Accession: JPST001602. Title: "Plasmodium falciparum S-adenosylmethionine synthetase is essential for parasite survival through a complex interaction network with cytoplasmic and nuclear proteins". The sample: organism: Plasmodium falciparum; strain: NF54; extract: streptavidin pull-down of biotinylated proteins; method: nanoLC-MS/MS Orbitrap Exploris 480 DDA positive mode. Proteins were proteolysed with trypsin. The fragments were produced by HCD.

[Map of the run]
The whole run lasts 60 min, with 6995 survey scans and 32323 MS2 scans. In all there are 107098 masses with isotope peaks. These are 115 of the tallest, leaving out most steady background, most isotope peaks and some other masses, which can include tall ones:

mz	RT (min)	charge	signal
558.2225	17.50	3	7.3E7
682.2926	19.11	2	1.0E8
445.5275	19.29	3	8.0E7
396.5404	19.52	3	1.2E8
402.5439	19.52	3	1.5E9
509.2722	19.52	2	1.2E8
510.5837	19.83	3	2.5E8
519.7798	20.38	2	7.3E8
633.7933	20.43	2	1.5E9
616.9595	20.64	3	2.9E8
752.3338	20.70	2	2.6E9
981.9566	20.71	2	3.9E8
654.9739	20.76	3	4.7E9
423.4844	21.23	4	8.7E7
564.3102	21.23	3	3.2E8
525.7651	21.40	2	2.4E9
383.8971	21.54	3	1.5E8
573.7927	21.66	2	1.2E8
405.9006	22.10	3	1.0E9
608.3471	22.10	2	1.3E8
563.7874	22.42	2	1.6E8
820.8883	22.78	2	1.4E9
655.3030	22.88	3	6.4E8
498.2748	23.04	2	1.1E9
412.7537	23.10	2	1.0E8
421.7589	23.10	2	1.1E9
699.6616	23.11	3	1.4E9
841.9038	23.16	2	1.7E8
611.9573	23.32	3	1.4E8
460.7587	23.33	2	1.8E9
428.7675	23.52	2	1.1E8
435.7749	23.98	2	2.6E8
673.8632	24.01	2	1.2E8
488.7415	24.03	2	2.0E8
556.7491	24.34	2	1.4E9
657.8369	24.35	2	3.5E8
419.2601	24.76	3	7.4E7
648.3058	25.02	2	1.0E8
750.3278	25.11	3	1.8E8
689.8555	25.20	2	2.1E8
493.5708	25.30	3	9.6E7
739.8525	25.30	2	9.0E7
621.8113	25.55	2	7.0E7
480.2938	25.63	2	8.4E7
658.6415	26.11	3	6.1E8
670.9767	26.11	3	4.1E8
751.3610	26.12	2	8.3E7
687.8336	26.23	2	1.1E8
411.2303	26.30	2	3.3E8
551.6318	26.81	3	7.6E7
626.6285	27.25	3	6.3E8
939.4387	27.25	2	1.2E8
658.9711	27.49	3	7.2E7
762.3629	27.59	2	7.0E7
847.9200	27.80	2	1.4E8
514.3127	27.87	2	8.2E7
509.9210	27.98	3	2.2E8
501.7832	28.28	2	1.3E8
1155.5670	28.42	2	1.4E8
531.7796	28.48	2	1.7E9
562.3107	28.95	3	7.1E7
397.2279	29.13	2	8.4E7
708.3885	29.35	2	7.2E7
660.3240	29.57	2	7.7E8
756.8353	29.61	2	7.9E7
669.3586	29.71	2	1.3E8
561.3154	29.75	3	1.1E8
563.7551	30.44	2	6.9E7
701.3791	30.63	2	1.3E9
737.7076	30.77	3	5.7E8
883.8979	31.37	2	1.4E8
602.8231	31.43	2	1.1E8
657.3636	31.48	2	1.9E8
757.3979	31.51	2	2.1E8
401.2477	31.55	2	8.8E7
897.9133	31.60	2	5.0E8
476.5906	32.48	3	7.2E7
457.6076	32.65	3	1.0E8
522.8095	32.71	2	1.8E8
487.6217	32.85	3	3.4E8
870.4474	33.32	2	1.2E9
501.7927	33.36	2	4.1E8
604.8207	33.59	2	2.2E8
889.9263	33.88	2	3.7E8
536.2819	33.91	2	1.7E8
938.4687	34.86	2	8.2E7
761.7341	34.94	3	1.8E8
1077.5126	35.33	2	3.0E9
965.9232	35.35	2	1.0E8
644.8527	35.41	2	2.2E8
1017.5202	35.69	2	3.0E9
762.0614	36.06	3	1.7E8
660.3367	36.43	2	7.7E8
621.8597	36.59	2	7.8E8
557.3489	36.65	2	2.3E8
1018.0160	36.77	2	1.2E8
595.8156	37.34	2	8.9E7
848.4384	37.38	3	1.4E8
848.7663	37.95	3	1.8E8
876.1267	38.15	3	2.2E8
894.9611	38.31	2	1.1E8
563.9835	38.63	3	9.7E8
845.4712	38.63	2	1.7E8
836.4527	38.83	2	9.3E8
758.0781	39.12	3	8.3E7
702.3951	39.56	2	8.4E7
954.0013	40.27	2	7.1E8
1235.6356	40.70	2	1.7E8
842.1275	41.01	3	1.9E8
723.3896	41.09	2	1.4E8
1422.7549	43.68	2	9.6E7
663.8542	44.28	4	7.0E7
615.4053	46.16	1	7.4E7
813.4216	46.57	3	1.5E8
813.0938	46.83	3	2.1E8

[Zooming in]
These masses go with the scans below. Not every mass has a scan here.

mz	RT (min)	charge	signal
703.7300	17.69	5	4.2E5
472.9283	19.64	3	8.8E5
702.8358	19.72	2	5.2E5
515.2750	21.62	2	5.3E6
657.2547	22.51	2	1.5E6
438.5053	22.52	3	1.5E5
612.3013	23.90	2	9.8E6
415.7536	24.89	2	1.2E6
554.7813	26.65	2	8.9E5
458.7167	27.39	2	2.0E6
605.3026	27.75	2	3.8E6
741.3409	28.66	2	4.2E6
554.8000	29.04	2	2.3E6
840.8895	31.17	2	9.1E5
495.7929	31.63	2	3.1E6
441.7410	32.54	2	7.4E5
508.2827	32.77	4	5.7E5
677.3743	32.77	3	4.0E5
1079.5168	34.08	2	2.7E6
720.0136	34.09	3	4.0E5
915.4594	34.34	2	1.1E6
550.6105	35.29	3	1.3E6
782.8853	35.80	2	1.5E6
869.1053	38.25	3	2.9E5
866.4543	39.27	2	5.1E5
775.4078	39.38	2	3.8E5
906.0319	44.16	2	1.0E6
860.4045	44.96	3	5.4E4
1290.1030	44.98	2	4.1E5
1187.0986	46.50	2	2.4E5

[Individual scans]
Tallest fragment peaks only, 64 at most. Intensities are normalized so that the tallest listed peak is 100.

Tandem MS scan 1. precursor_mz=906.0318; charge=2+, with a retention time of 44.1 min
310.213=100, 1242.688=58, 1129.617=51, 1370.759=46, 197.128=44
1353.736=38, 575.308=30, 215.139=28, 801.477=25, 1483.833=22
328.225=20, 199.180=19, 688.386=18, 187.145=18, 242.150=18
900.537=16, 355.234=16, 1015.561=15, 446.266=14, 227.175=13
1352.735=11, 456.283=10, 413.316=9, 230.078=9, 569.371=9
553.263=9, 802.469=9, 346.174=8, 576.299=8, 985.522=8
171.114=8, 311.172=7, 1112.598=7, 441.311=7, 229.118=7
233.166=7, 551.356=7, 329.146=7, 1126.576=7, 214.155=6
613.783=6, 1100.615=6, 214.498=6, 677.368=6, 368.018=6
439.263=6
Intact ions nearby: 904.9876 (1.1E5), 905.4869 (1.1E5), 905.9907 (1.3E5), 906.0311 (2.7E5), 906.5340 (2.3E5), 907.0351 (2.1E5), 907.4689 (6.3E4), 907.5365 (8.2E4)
Peptide: ITLIQLNDVLIEEGIK (very high)
Peak identities:
ion	m/z
GI internal	171.114
a2+	187.145
b2-H2O+	197.128
LI-CO internal	199.180
IQ-CO internal	214.155
b2+	215.139
LI internal	227.175
ND internal	230.078
IQ internal	242.150
b3-H2O+	310.213
b3+	328.225
NDV internal	329.146
LIQ internal	355.234
a4+	413.316
b4+	441.311
y4+	446.266
TLIQ internal	456.283
b5-H2O+	551.356
b5+	569.371
y5+	575.308
y12-NH3++	677.368
y6+	688.386
y7+	801.477
y8+	900.537
y9+	1015.561
y10-NH3+	1112.598
y10+	1129.617
y11+	1242.688
y12-H2O+	1352.735
y12-NH3+	1353.736
y12+	1370.759
y13+	1483.833

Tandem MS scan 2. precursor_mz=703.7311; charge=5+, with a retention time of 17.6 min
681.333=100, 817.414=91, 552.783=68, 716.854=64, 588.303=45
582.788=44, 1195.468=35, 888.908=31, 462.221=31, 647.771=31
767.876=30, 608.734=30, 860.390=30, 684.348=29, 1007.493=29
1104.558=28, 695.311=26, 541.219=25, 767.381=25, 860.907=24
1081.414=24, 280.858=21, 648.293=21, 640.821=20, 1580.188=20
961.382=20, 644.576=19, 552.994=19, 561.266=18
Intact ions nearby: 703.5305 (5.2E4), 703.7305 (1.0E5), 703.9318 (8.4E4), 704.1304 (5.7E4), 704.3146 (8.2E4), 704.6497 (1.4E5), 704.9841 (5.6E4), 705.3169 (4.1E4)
Peptide: none found

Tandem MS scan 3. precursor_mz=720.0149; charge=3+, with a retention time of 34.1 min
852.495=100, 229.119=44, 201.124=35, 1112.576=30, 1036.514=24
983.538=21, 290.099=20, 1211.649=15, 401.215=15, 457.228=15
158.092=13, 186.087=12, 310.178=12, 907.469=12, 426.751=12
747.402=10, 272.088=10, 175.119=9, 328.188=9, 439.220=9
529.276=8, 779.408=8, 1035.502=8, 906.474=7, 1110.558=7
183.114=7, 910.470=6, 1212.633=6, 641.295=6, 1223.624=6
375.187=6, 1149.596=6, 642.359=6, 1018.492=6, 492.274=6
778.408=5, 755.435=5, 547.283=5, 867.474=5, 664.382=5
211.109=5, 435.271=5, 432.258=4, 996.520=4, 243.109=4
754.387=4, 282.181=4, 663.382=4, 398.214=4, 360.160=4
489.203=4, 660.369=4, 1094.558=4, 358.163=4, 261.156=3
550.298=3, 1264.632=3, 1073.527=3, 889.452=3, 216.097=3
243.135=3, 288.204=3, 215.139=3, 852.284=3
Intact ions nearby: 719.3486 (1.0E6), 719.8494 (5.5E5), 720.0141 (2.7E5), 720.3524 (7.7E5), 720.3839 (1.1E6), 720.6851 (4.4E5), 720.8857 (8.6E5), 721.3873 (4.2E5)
Peptide: LEQDLEVEEYYSLDSGLR (high)
Peak identities:
ion	m/z
y1-NH3+	158.092
y1+	175.119
a2+	215.139
b2+	243.135
y2+	288.204
y4+	432.258
y5-H2O+	529.276
y5+	547.283
y6-H2O+	642.359
y6+	660.369
y7+	747.402
y8+	910.470
y9+	1073.527
Looks chimeric with: EVVEMPLLQPER (2+), giving b2+ 229.119, b3+ 328.188, y3+ 401.215, b4+ 457.228, y7+ 852.495, y8+ 983.538, y9+ 1112.576, y10+ 1211.649

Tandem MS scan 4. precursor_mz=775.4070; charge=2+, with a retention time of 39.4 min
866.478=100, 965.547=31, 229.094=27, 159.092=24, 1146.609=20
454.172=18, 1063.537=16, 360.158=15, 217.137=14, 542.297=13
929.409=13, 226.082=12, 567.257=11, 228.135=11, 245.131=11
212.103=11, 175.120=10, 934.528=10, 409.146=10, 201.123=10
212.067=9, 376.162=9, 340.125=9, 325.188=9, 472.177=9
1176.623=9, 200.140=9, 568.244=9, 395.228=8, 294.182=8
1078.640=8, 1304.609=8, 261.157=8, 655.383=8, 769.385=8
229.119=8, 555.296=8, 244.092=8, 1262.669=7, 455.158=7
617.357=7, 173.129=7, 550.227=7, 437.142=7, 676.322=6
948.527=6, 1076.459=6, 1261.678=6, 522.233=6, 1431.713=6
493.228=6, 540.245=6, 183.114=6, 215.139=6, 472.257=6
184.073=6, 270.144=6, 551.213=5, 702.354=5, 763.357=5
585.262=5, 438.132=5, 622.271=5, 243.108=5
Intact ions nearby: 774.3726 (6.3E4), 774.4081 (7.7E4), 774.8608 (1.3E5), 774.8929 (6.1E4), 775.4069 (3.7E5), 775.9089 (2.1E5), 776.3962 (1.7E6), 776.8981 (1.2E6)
Peptide: ENNNLVPNLFTFK (very high)
Peak identities:
ion	m/z
b2-H2O+	226.082
b2+	244.092
y2+	294.182
PNL internal	325.188
b3-H2O+	340.125
y3+	395.228
b4-H2O+	454.172
b4-NH3+	455.158
b4+	472.177
PNLF internal	472.257
y4+	542.297
b5-H2O+	567.257
b5-NH3+	568.244
b5+	585.262
y5+	655.383
y7+	866.478
y8-NH3+	948.527
y8+	965.547
y9+	1078.640

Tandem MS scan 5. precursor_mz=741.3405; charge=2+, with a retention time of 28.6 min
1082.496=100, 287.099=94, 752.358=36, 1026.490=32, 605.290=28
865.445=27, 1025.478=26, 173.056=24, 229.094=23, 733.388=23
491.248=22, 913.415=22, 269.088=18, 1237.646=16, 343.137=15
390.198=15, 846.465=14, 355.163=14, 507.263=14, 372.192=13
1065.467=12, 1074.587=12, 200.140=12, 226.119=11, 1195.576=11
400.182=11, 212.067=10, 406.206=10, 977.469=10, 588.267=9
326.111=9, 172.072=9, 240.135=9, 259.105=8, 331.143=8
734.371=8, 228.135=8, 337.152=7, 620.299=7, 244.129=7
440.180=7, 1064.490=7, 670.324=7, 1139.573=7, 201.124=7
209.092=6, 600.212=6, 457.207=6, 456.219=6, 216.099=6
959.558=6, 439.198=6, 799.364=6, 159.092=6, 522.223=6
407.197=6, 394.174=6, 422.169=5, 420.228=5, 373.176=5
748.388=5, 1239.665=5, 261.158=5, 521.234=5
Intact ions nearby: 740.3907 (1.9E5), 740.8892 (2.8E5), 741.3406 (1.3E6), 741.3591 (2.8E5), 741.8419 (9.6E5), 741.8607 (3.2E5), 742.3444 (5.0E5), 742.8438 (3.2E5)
Peptide: DGNIGC[Carbamidomethyl]LFNTNEK (very high)
Peak identities:
ion	m/z
GN internal	172.072
b2+	173.056
NI-CO internal	200.140
NT internal	216.099
NI internal	228.135
a3+	259.105
LF internal	261.158
b3-H2O+	269.088
b3+	287.099
IGC[Carbamidomethyl] internal	331.143
y3-H2O+	372.192
y3-NH3+	373.176
y3+	390.198
b4+	400.182
b5-H2O+	439.198
b5-NH3+	440.180
b5+	457.207
y4+	491.248
y5-NH3+	588.267
b6-NH3+	600.212
y5+	605.290
y6+	752.358
y7+	865.445
y8+	1025.478
y8+ isotope	1026.490
y9-H2O+	1064.490
y9-NH3+	1065.467
y9+	1082.496
y10+	1195.576
Looks chimeric with: DKYDLIIVDSSGR (2+), giving b2+ 244.129, y4+ 406.206, y5+ 521.234, b4+ 522.223, y6+ 620.299, y7+ 733.388, b6+ 748.388, y8+ 846.465, y9+ 959.558, y10+ 1074.587, y11+ 1237.646

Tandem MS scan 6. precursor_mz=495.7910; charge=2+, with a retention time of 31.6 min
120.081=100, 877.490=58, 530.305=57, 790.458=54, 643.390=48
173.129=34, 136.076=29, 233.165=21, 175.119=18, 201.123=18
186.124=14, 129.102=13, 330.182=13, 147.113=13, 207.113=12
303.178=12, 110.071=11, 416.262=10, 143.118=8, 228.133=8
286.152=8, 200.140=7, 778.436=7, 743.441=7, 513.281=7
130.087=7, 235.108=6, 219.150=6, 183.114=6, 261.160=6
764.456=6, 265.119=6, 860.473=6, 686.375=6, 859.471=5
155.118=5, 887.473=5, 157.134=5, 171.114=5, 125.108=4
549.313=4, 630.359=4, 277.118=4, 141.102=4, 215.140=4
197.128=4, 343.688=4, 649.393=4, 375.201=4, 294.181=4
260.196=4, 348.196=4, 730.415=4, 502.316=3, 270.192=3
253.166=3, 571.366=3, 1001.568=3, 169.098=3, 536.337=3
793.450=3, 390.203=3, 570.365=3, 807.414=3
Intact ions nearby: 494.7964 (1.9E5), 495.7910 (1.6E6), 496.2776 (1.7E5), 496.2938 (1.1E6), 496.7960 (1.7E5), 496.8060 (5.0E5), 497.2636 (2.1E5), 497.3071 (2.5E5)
Peptide: LSFLNIQR (very high)
Peak identities:
ion	m/z
imm(F)	120.081
a2+	173.129
y1+	175.119
b2-H2O+	183.114
LN-CO internal	200.140
b2+	201.123
SF-CO internal	207.113
LN internal	228.133
FL-CO internal	233.165
SF internal	235.108
FL internal	261.160
y2-NH3+	286.152
y2+	303.178
b3-H2O+	330.182
b3+	348.196
FLN internal	375.201
y3+	416.262
y4-NH3+	513.281
y4+	530.305
y5+	643.390
y6+	790.458
y7+	877.490

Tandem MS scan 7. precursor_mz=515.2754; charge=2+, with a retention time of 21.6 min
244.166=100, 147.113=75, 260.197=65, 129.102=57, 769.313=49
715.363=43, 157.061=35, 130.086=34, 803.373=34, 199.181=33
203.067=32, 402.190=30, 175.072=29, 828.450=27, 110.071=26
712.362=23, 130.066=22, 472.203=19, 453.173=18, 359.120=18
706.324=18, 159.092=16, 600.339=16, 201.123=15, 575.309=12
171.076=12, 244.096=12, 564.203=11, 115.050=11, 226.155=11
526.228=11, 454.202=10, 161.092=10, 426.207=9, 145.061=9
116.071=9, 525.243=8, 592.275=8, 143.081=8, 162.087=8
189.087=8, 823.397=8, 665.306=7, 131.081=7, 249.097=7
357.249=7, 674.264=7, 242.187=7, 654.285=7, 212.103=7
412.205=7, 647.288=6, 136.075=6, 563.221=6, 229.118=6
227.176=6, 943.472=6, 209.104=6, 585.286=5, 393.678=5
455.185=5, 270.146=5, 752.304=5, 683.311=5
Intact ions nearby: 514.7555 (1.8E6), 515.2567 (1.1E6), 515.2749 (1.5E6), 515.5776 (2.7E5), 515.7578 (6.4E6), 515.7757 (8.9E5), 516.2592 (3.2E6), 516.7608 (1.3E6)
Peptide: LLPNANEMK (very high)
Peak identities:
ion	m/z
y1-H2O+	129.102
y1-NH3+	130.086
y1+	147.113
a2+	199.181
b2+	227.176
y7-NH3++	393.678
y7++	402.190
PNANE internal	526.228
y5+	592.275
y6+	706.324
y7+	803.373
Looks chimeric with: SDLDNEIPK (2+), giving b2+ 203.067, y2+ 244.166, y3+ 357.249, y5+ 600.339, b6+ 674.264, y6+ 715.363, y7+ 828.450, y8+ 943.472

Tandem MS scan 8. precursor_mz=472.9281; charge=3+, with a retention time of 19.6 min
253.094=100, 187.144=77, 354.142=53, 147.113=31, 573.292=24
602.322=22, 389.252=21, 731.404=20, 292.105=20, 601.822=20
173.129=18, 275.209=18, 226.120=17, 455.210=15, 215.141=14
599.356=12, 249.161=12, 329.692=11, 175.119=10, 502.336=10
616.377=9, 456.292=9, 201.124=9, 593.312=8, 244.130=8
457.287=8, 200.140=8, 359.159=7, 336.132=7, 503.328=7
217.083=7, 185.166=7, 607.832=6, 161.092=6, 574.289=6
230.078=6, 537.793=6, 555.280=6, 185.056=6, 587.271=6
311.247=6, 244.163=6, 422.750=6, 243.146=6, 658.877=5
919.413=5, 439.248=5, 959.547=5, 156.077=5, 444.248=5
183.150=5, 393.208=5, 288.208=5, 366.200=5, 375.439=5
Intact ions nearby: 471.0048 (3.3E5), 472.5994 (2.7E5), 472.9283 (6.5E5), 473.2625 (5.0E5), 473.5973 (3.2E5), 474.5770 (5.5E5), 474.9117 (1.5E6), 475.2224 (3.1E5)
Peptide: TLKDDIDNINKK (very high)
Peak identities:
ion	m/z
y1+	147.113
a2+	187.144
b2+	215.141
y2+	275.209
KDD internal	359.159
y6++	366.200
y3+	389.252
y7++	422.750
y11+++	439.248
y4+	502.336
b5-H2O+	555.280
b5+	573.292
y10-NH3++	593.312
y5-NH3+	599.356
y10++	601.822
y10++ isotope	602.322
y5+	616.377
y6+	731.404

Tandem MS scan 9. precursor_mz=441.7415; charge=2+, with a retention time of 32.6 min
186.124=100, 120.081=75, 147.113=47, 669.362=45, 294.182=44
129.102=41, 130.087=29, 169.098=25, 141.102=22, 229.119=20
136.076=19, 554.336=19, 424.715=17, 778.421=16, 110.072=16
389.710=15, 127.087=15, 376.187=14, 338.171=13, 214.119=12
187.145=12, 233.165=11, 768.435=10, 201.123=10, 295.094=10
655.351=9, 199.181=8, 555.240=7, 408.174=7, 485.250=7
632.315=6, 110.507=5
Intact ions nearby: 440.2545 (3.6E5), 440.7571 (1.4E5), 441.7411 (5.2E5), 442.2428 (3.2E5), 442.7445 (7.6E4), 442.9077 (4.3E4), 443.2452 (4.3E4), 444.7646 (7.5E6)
Peptide: NVDLFFK (very high)
Peak identities:
ion	m/z
imm(F)	120.081
y1-H2O+	129.102
y1-NH3+	130.087
y1+	147.113
a2+	186.124
DL-CO internal	201.123
b2+	214.119
DL internal	229.119
y2+	294.182
DLF internal	376.187
y4+	554.336
y5+	669.362
y6+	768.435

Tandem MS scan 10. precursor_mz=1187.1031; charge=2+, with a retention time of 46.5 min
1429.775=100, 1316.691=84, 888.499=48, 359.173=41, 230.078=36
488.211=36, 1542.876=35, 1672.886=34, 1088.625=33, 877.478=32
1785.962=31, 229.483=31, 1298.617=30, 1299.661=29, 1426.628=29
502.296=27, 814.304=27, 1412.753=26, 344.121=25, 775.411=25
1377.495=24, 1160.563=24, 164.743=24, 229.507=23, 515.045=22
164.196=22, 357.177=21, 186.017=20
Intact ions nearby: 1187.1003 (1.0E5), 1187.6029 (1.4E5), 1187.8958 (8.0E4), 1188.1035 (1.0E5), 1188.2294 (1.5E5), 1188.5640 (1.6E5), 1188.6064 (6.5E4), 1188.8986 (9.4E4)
Peptide: NDNPFNEILNNSILNNTWIK (high)
Peak identities:
ion	m/z
b2+	230.078
b3+	344.121
NEI internal	357.177
NPF internal	359.173
y6+	775.411
b7-NH3+	814.304
y7+	888.499
y9+	1088.625
y11-NH3+	1299.661
y11+	1316.691
y12-NH3+	1412.753
y12+	1429.775
y13+	1542.876
y15+	1785.962

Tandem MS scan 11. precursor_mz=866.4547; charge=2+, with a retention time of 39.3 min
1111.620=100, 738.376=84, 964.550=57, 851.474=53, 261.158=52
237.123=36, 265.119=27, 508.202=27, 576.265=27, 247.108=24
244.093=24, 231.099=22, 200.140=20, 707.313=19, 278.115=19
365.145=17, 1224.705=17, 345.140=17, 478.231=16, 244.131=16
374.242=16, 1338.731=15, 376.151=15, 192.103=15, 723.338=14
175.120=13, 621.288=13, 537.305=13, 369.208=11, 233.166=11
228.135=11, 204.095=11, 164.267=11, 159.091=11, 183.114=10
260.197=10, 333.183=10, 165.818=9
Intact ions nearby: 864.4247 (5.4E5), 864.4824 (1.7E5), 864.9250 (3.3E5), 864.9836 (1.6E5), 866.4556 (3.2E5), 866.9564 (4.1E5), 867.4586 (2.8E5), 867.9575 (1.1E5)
Peptide: YTENIFLISNYINK (very high)
Peak identities:
ion	m/z
NI-CO internal	200.140
NI internal	228.135
TE internal	231.099
a2+	237.123
EN internal	244.093
y2-NH3+	244.131
b2-H2O+	247.108
y2+	261.158
b2+	265.119
NY internal	278.115
TEN internal	345.140
SNY internal	365.145
y3+	374.242
b3-H2O+	376.151
ISNY internal	478.231
b4+	508.202
y4+	537.305
b5+	621.288
y6+	738.376
y7+	851.474
y8+	964.550
y9+	1111.620
y10+	1224.705
y11+	1338.731

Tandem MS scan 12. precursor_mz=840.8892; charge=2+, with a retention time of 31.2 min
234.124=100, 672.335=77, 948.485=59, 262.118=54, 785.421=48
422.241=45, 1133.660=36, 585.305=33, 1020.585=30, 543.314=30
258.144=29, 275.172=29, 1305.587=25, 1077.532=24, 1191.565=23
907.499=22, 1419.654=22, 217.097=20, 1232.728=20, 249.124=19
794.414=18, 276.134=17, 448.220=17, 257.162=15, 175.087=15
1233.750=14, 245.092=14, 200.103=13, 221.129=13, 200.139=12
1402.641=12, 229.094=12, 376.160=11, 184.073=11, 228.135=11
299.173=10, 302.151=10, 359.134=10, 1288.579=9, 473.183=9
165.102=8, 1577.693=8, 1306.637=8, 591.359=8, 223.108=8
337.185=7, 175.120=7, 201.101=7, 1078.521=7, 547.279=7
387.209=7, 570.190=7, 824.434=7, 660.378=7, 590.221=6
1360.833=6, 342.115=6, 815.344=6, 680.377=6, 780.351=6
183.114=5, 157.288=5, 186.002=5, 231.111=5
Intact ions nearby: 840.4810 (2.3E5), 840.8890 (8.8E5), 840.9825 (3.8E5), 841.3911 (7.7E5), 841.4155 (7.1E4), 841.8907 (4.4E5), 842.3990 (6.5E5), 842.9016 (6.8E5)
Peptide: NFNNNEYLSYFQK (very high)
Peak identities:
ion	m/z
NN internal	229.094
a2+	234.124
b2-NH3+	245.092
y2-H2O+	257.162
y2-NH3+	258.144
b2+	262.118
y2+	275.172
FQ internal	276.134
b3-NH3+	359.134
b3+	376.160
y3+	422.241
b4-NH3+	473.183
y4+	585.305
y5+	672.335
y6+	785.421
y7+	948.485
y8+	1077.532
y9+	1191.565
y10-NH3+	1288.579
y11-NH3+	1402.641
y11+	1419.654
Looks chimeric with: FTAQVIILNHPGEIK (2+), giving b2+ 249.124, b4+ 448.220, y5+ 543.314, y6+ 680.377, y7+ 794.414, y8+ 907.499, y9+ 1020.585

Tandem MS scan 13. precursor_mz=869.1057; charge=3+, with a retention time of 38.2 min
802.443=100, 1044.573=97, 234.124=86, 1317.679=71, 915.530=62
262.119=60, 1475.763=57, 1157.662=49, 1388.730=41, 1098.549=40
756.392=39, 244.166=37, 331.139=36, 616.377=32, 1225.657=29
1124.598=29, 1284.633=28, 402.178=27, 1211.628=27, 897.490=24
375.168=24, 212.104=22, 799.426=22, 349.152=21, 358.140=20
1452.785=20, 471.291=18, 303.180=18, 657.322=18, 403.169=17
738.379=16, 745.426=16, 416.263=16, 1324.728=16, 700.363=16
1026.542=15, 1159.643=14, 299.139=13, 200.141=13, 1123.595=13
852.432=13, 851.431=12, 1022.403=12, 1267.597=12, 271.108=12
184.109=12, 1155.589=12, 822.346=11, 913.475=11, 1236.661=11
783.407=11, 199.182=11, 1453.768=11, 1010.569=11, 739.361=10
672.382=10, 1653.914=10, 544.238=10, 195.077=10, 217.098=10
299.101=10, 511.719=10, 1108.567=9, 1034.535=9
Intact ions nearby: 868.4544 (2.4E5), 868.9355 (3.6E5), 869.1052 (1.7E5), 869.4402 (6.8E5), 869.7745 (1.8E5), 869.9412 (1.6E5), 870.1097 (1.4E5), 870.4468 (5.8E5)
Peptide: NPYYGGETASLNLTNLYNTFKPK (high)
Peak identities:
ion	m/z
a2+	184.109
b2-NH3+	195.077
b2+	212.104
y2+	244.166
b3-NH3+	358.140
b3+	375.168
y7+	897.490
y8+	1010.569
b10-H2O+	1022.403
y19++	1034.535
y9+	1124.598
y10+	1225.657
y12+	1452.785

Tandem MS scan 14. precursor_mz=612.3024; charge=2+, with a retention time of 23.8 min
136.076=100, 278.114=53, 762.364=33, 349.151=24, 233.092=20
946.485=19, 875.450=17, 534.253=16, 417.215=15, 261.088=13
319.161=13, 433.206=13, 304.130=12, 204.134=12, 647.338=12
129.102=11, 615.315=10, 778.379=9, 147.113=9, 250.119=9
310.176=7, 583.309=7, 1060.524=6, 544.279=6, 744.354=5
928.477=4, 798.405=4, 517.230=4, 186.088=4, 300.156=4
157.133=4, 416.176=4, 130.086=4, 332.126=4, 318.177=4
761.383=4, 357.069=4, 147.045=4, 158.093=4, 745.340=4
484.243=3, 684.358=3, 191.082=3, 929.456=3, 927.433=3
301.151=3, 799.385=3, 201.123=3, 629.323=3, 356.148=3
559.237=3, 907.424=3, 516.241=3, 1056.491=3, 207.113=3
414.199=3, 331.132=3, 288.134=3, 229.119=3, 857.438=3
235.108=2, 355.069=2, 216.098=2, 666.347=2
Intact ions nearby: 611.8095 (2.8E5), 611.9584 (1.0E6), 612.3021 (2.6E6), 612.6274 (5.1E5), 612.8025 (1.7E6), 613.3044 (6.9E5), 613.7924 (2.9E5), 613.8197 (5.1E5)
Peptide: unknown
Some peaks fit a peptide that may have been co-isolated: KPEEVTNEEYASFYK (3+), giving y1+ 147.113, y2+ 310.176, b4+ 484.243, y4+ 544.279, b5+ 583.309, y5+ 615.315, b6+ 684.358, y6+ 778.379, b7+ 798.405, y7+ 907.424, b9+ 1056.491

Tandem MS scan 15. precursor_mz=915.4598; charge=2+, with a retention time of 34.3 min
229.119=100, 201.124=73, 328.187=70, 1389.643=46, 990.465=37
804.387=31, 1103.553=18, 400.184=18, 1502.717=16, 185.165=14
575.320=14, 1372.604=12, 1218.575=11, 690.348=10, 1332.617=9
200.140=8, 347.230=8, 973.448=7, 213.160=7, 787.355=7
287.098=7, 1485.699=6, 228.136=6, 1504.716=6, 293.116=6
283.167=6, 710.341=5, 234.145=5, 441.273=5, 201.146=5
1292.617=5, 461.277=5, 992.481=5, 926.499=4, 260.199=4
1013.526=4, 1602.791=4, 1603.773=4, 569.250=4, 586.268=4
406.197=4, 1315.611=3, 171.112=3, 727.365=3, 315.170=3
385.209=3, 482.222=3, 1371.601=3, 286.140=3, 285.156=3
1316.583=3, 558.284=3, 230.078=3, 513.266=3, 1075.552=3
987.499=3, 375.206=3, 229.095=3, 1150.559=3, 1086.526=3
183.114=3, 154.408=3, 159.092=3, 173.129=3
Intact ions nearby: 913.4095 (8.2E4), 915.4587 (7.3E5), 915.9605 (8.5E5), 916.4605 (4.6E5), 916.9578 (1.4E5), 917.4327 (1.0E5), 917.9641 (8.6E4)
Peptide: DIVIGNDLWNDNNSIK (very high)
Peak identities:
ion	m/z
imm(W)	159.092
IG internal	171.112
IV-CO internal	185.165
a2+	201.124
IV internal	213.160
NN internal	229.095
b2+	229.119
ND internal	230.078
y2+	260.199
IGN internal	285.156
GND internal	287.098
b3+	328.187
y3+	347.230
IGND internal	400.184
b4+	441.273
y4+	461.277
y5-NH3+	558.284
y5+	575.320
y6+	690.348
b7-NH3+	710.341
b7+	727.365
y7-NH3+	787.355
y7+	804.387
y8-NH3+	973.448
y8+	990.465
y9-NH3+	1086.526
y9+	1103.553
y10+	1218.575
y11-NH3+	1315.611
y11+	1332.617
y12-NH3+	1372.604
y12+	1389.643
y13-NH3+	1485.699
y13+	1502.717

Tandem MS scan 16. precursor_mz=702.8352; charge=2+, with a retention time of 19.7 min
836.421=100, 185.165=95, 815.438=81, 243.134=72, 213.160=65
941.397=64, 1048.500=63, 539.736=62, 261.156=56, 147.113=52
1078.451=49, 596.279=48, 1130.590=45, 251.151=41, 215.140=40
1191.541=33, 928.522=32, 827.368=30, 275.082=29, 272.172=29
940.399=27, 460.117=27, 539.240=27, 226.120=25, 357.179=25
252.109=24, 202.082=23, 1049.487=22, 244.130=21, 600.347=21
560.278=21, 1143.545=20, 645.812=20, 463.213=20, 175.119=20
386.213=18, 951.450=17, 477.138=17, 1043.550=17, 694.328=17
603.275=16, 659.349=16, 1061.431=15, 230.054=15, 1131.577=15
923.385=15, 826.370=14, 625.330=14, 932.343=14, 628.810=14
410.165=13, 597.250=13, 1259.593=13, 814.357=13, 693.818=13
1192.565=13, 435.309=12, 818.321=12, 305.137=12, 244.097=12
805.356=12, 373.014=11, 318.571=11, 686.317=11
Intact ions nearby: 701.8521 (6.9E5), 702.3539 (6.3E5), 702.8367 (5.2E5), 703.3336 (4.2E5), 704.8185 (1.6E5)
Peptide: C[Carbamidomethyl]NSDINTTINPR (very high)
Peak identities:
ion	m/z
y1+	175.119
y2+	272.172
b2+	275.082
y3+	386.213
b4-NH3+	460.117
b4+	477.138
y5+	600.347
y7+	815.438
y8+	928.522
y9+	1043.550
y10+	1130.590

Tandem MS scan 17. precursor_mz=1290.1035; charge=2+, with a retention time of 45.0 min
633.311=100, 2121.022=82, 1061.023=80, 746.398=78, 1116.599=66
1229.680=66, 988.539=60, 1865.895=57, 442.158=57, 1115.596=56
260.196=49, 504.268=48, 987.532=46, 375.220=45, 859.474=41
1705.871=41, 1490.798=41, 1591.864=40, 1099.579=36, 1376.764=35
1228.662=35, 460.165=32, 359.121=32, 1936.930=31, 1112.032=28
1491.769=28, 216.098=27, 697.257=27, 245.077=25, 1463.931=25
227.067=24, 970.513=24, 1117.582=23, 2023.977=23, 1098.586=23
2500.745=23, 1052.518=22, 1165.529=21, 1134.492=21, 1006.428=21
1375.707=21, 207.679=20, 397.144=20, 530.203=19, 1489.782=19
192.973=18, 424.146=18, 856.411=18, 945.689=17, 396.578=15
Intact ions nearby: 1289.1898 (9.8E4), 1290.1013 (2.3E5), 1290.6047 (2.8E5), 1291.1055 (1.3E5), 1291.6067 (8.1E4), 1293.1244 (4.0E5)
Peptide: EDNTPSAC[Carbamidomethyl]NTNFIQQIIEEDLK (very high)
Peak identities:
ion	m/z
NT internal	216.098
b2-H2O+	227.067
b2+	245.077
y2+	260.196
b3+	359.121
y3+	375.220
b4-H2O+	442.158
b4+	460.165
y4+	504.268
PSAC[Carbamidomethyl]N internal	530.203
y5+	633.311
y6+	746.398
y7+	859.474
y8-NH3+	970.513
y8+	987.532
y9-NH3+	1098.586
y9+	1115.596
y9+ isotope	1116.599
y10+	1228.662
y12+	1489.782

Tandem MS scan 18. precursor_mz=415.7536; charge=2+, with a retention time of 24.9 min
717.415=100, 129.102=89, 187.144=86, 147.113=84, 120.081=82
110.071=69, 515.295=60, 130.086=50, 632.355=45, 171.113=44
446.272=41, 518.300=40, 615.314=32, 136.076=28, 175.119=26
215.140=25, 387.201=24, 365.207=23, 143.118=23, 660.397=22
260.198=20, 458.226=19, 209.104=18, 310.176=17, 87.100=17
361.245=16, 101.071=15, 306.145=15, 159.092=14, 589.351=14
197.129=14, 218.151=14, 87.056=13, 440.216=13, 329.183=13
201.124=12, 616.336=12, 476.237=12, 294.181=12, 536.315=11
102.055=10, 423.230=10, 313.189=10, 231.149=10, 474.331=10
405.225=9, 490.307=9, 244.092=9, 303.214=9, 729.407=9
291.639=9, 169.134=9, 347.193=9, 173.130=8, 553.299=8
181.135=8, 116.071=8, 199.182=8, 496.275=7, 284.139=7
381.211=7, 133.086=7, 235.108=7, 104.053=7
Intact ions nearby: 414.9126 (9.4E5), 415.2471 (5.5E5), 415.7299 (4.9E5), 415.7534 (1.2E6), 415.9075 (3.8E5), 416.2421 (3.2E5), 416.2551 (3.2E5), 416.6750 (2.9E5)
Peptide: LGADLTIK (very high)
Peak identities:
ion	m/z
y1-H2O+	129.102
y1-NH3+	130.086
a2+	143.118
y1+	147.113
b2+	171.113
GAD internal	244.092
y2+	260.198
y3+	361.245
y4+	474.331
b6-H2O+	553.299
y5+	589.351
y6+	660.397
y7+	717.415

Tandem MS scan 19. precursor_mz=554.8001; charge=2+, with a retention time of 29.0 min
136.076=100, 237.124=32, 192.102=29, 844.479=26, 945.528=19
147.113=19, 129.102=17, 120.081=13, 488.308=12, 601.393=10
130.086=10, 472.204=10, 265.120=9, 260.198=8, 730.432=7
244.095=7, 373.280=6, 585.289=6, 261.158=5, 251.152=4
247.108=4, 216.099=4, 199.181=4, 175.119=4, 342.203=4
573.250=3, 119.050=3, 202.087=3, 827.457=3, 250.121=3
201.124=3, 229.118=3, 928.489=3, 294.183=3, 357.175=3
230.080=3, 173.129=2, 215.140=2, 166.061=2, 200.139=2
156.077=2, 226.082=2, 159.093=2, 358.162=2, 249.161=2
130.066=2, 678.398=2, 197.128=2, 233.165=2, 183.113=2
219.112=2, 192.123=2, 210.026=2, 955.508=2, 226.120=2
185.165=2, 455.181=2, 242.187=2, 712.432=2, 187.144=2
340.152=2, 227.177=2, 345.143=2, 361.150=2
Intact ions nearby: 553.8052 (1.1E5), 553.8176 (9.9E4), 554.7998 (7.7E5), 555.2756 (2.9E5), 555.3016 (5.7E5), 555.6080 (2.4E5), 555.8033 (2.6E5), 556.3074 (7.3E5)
Peptide: YTNEIDLLK (very high)
Peak identities:
ion	m/z
y1-H2O+	129.102
y1-NH3+	130.086
imm(Y)	136.076
y1+	147.113
LL-CO internal	199.181
ID-CO internal	201.124
TN internal	216.099
NE-H2O internal	226.082
LL internal	227.177
ID internal	229.118
a2+	237.124
y2-H2O+	242.187
NE internal	244.095
b2-H2O+	247.108
y2+	260.198
b2+	265.120
EID-H2O internal	340.152
IDL internal	342.203
TNE internal	345.143
NEI internal	357.175
EID internal	358.162
b3-H2O+	361.150
y3+	373.280
NEID internal	472.204
y4+	488.308
y5+	601.393
y6-H2O+	712.432
y6+	730.432
y7-NH3+	827.457
y7+	844.479
y8-NH3+	928.489
y8+	945.528

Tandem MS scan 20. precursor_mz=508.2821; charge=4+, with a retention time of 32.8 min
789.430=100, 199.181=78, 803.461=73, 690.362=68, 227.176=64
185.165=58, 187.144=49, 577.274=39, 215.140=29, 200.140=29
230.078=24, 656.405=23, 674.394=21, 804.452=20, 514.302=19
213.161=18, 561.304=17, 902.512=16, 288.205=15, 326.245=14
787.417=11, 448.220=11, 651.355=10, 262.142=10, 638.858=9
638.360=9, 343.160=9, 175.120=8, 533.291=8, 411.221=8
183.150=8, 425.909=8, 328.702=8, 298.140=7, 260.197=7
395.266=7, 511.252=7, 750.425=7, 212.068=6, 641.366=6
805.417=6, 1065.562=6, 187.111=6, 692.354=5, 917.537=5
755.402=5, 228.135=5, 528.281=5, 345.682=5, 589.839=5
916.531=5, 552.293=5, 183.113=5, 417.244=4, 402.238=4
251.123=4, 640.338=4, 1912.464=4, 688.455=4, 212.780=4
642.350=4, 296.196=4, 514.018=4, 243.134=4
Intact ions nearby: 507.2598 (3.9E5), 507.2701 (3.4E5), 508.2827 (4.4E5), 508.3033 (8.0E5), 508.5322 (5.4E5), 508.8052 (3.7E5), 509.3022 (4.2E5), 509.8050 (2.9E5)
Peptide: GKVENINPLSDIVHPELR (high)
Peak identities:
ion	m/z
y1+	175.120
y2+	288.205
y3+	417.244
y11+++	425.909
b5-NH3+	511.252
y4+	514.302
b5+	528.281
y9++	533.291
y10++	589.839
y11++	638.360
y11++ isotope	638.858
b6+	641.366
y5+	651.355
y6+	750.425
b7+	755.402
y9+	1065.562

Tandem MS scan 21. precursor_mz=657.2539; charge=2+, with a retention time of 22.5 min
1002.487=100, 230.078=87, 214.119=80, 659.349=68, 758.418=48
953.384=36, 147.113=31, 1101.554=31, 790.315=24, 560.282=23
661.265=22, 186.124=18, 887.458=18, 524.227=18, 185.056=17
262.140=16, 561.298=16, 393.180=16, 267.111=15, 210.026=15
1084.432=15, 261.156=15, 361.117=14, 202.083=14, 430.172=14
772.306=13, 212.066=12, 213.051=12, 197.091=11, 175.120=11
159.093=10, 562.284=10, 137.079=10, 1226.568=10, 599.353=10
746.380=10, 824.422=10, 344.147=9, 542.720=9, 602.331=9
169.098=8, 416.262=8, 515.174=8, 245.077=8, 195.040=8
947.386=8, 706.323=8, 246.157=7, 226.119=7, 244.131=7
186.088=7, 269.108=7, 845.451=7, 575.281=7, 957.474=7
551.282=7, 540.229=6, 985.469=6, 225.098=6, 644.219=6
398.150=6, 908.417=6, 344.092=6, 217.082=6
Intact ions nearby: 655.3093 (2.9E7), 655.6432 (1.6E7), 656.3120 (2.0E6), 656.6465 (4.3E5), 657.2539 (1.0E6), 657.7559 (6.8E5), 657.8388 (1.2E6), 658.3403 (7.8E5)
Peptide: DNMYEHMMDK (very high)
Peak identities:
ion	m/z
y1+	147.113
a2+	202.083
b2-H2O+	212.066
b2-NH3+	213.051
b2+	230.078
y2-H2O+	244.131
y2+	262.140
b3-NH3+	344.092
b3+	361.117
y3+	393.180
EHM internal	398.150
YEH internal	430.172
HMMD internal	515.174
y4+	524.227
y8++	542.720
y6-H2O+	772.306
y6+	790.315
y7+	953.384
y8+	1084.432
Looks chimeric with: VNVDEVGGEALGR (2+), giving y1+ 175.120, b2+ 214.119, y4+ 416.262, y6+ 602.331, y7+ 659.349, y8+ 758.418, y9+ 887.458, y10+ 1002.487, y11+ 1101.554

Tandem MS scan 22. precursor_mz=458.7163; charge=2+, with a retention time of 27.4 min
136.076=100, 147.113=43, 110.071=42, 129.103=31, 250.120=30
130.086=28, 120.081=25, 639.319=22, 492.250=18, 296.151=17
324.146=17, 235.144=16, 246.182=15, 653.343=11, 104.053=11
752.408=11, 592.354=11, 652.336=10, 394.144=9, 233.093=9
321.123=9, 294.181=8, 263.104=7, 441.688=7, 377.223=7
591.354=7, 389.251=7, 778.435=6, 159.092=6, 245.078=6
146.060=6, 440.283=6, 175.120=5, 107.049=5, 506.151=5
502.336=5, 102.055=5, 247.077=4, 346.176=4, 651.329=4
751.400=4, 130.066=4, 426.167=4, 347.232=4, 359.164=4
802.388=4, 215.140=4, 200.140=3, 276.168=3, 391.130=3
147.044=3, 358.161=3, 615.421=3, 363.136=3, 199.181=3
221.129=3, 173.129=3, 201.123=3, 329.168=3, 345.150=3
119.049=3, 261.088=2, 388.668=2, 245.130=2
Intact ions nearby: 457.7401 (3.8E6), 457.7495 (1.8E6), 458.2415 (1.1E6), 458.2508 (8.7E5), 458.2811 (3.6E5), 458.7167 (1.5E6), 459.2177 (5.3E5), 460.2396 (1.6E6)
Peptide: NYFDMVK (very high)
Peak identities:
ion	m/z
imm(M)	104.053
imm(F)	120.081
y1-H2O+	129.103
y1-NH3+	130.086
imm(Y)	136.076
y1+	147.113
y2+	246.182
DM internal	247.077
a2+	250.120
b2-NH3+	261.088
FD internal	263.104
y3+	377.223
FDM internal	394.144
YFD internal	426.167
y4+	492.250
y5+	639.319
y6+	802.388

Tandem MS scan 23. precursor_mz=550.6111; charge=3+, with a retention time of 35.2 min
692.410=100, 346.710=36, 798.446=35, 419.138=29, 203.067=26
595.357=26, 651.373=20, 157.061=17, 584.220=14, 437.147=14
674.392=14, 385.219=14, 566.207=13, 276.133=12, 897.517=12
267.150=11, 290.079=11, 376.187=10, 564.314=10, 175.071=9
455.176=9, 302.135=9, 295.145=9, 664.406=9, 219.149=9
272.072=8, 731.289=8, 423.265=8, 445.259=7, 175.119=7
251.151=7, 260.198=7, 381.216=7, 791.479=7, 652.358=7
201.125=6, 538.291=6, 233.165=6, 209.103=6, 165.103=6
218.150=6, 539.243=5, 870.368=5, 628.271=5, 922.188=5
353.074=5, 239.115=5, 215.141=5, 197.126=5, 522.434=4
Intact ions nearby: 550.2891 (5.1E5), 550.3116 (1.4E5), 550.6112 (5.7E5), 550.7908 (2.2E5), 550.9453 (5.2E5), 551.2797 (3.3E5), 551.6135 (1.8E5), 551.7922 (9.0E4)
Peptide: EC[Carbamidomethyl]FFFQVPPIHTK (very high)
Peak identities:
ion	m/z
HT internal	239.115
IH internal	251.151
FF-CO internal	267.150
b2-H2O+	272.072
FQ internal	276.133
b2+	290.079
FF internal	295.145
y6++	346.710
y3+	385.219
b3-H2O+	419.138
b3+	437.147
PPIH internal	445.259
C[Carbamidomethyl]FF internal	455.176
b4-H2O+	566.207
b4+	584.220
y5+	595.357
y6-H2O+	674.392
y6+	692.410
b5+	731.289
y7+	791.479
Looks chimeric with: SDVFLDYLK (2+), giving b2+ 203.067, y2+ 260.198, b3+ 302.135, y4+ 538.291, y5+ 651.373, y6+ 798.446

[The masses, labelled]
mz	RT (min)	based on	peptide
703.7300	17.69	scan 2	unknown
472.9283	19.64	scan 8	TLKDDIDNINKK
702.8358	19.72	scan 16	C[Carbamidomethyl]NSDINTTINPR
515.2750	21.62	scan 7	LLPNANEMK
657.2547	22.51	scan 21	DNMYEHMMDK
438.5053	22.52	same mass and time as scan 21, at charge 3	DNMYEHMMDK
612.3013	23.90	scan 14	unknown
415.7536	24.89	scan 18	LGADLTIK
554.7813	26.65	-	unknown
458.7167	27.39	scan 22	NYFDMVK
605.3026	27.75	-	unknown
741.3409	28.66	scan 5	DGNIGC[Carbamidomethyl]LFNTNEK
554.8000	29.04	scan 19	YTNEIDLLK
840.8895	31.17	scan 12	NFNNNEYLSYFQK
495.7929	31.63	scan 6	LSFLNIQR
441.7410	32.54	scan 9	NVDLFFK
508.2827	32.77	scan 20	GKVENINPLSDIVHPELR
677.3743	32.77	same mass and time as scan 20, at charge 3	GKVENINPLSDIVHPELR
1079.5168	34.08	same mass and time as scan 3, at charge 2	LEQDLEVEEYYSLDSGLR
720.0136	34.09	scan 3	LEQDLEVEEYYSLDSGLR
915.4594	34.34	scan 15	DIVIGNDLWNDNNSIK
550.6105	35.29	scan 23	EC[Carbamidomethyl]FFFQVPPIHTK
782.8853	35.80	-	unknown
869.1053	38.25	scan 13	NPYYGGETASLNLTNLYNTFKPK
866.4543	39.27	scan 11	YTENIFLISNYINK
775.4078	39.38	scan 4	ENNNLVPNLFTFK
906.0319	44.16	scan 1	ITLIQLNDVLIEEGIK
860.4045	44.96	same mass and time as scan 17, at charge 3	EDNTPSAC[Carbamidomethyl]NTNFIQQIIEEDLK
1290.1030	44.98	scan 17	EDNTPSAC[Carbamidomethyl]NTNFIQQIIEEDLK
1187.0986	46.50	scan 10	NDNPFNEILNNSILNNTWIK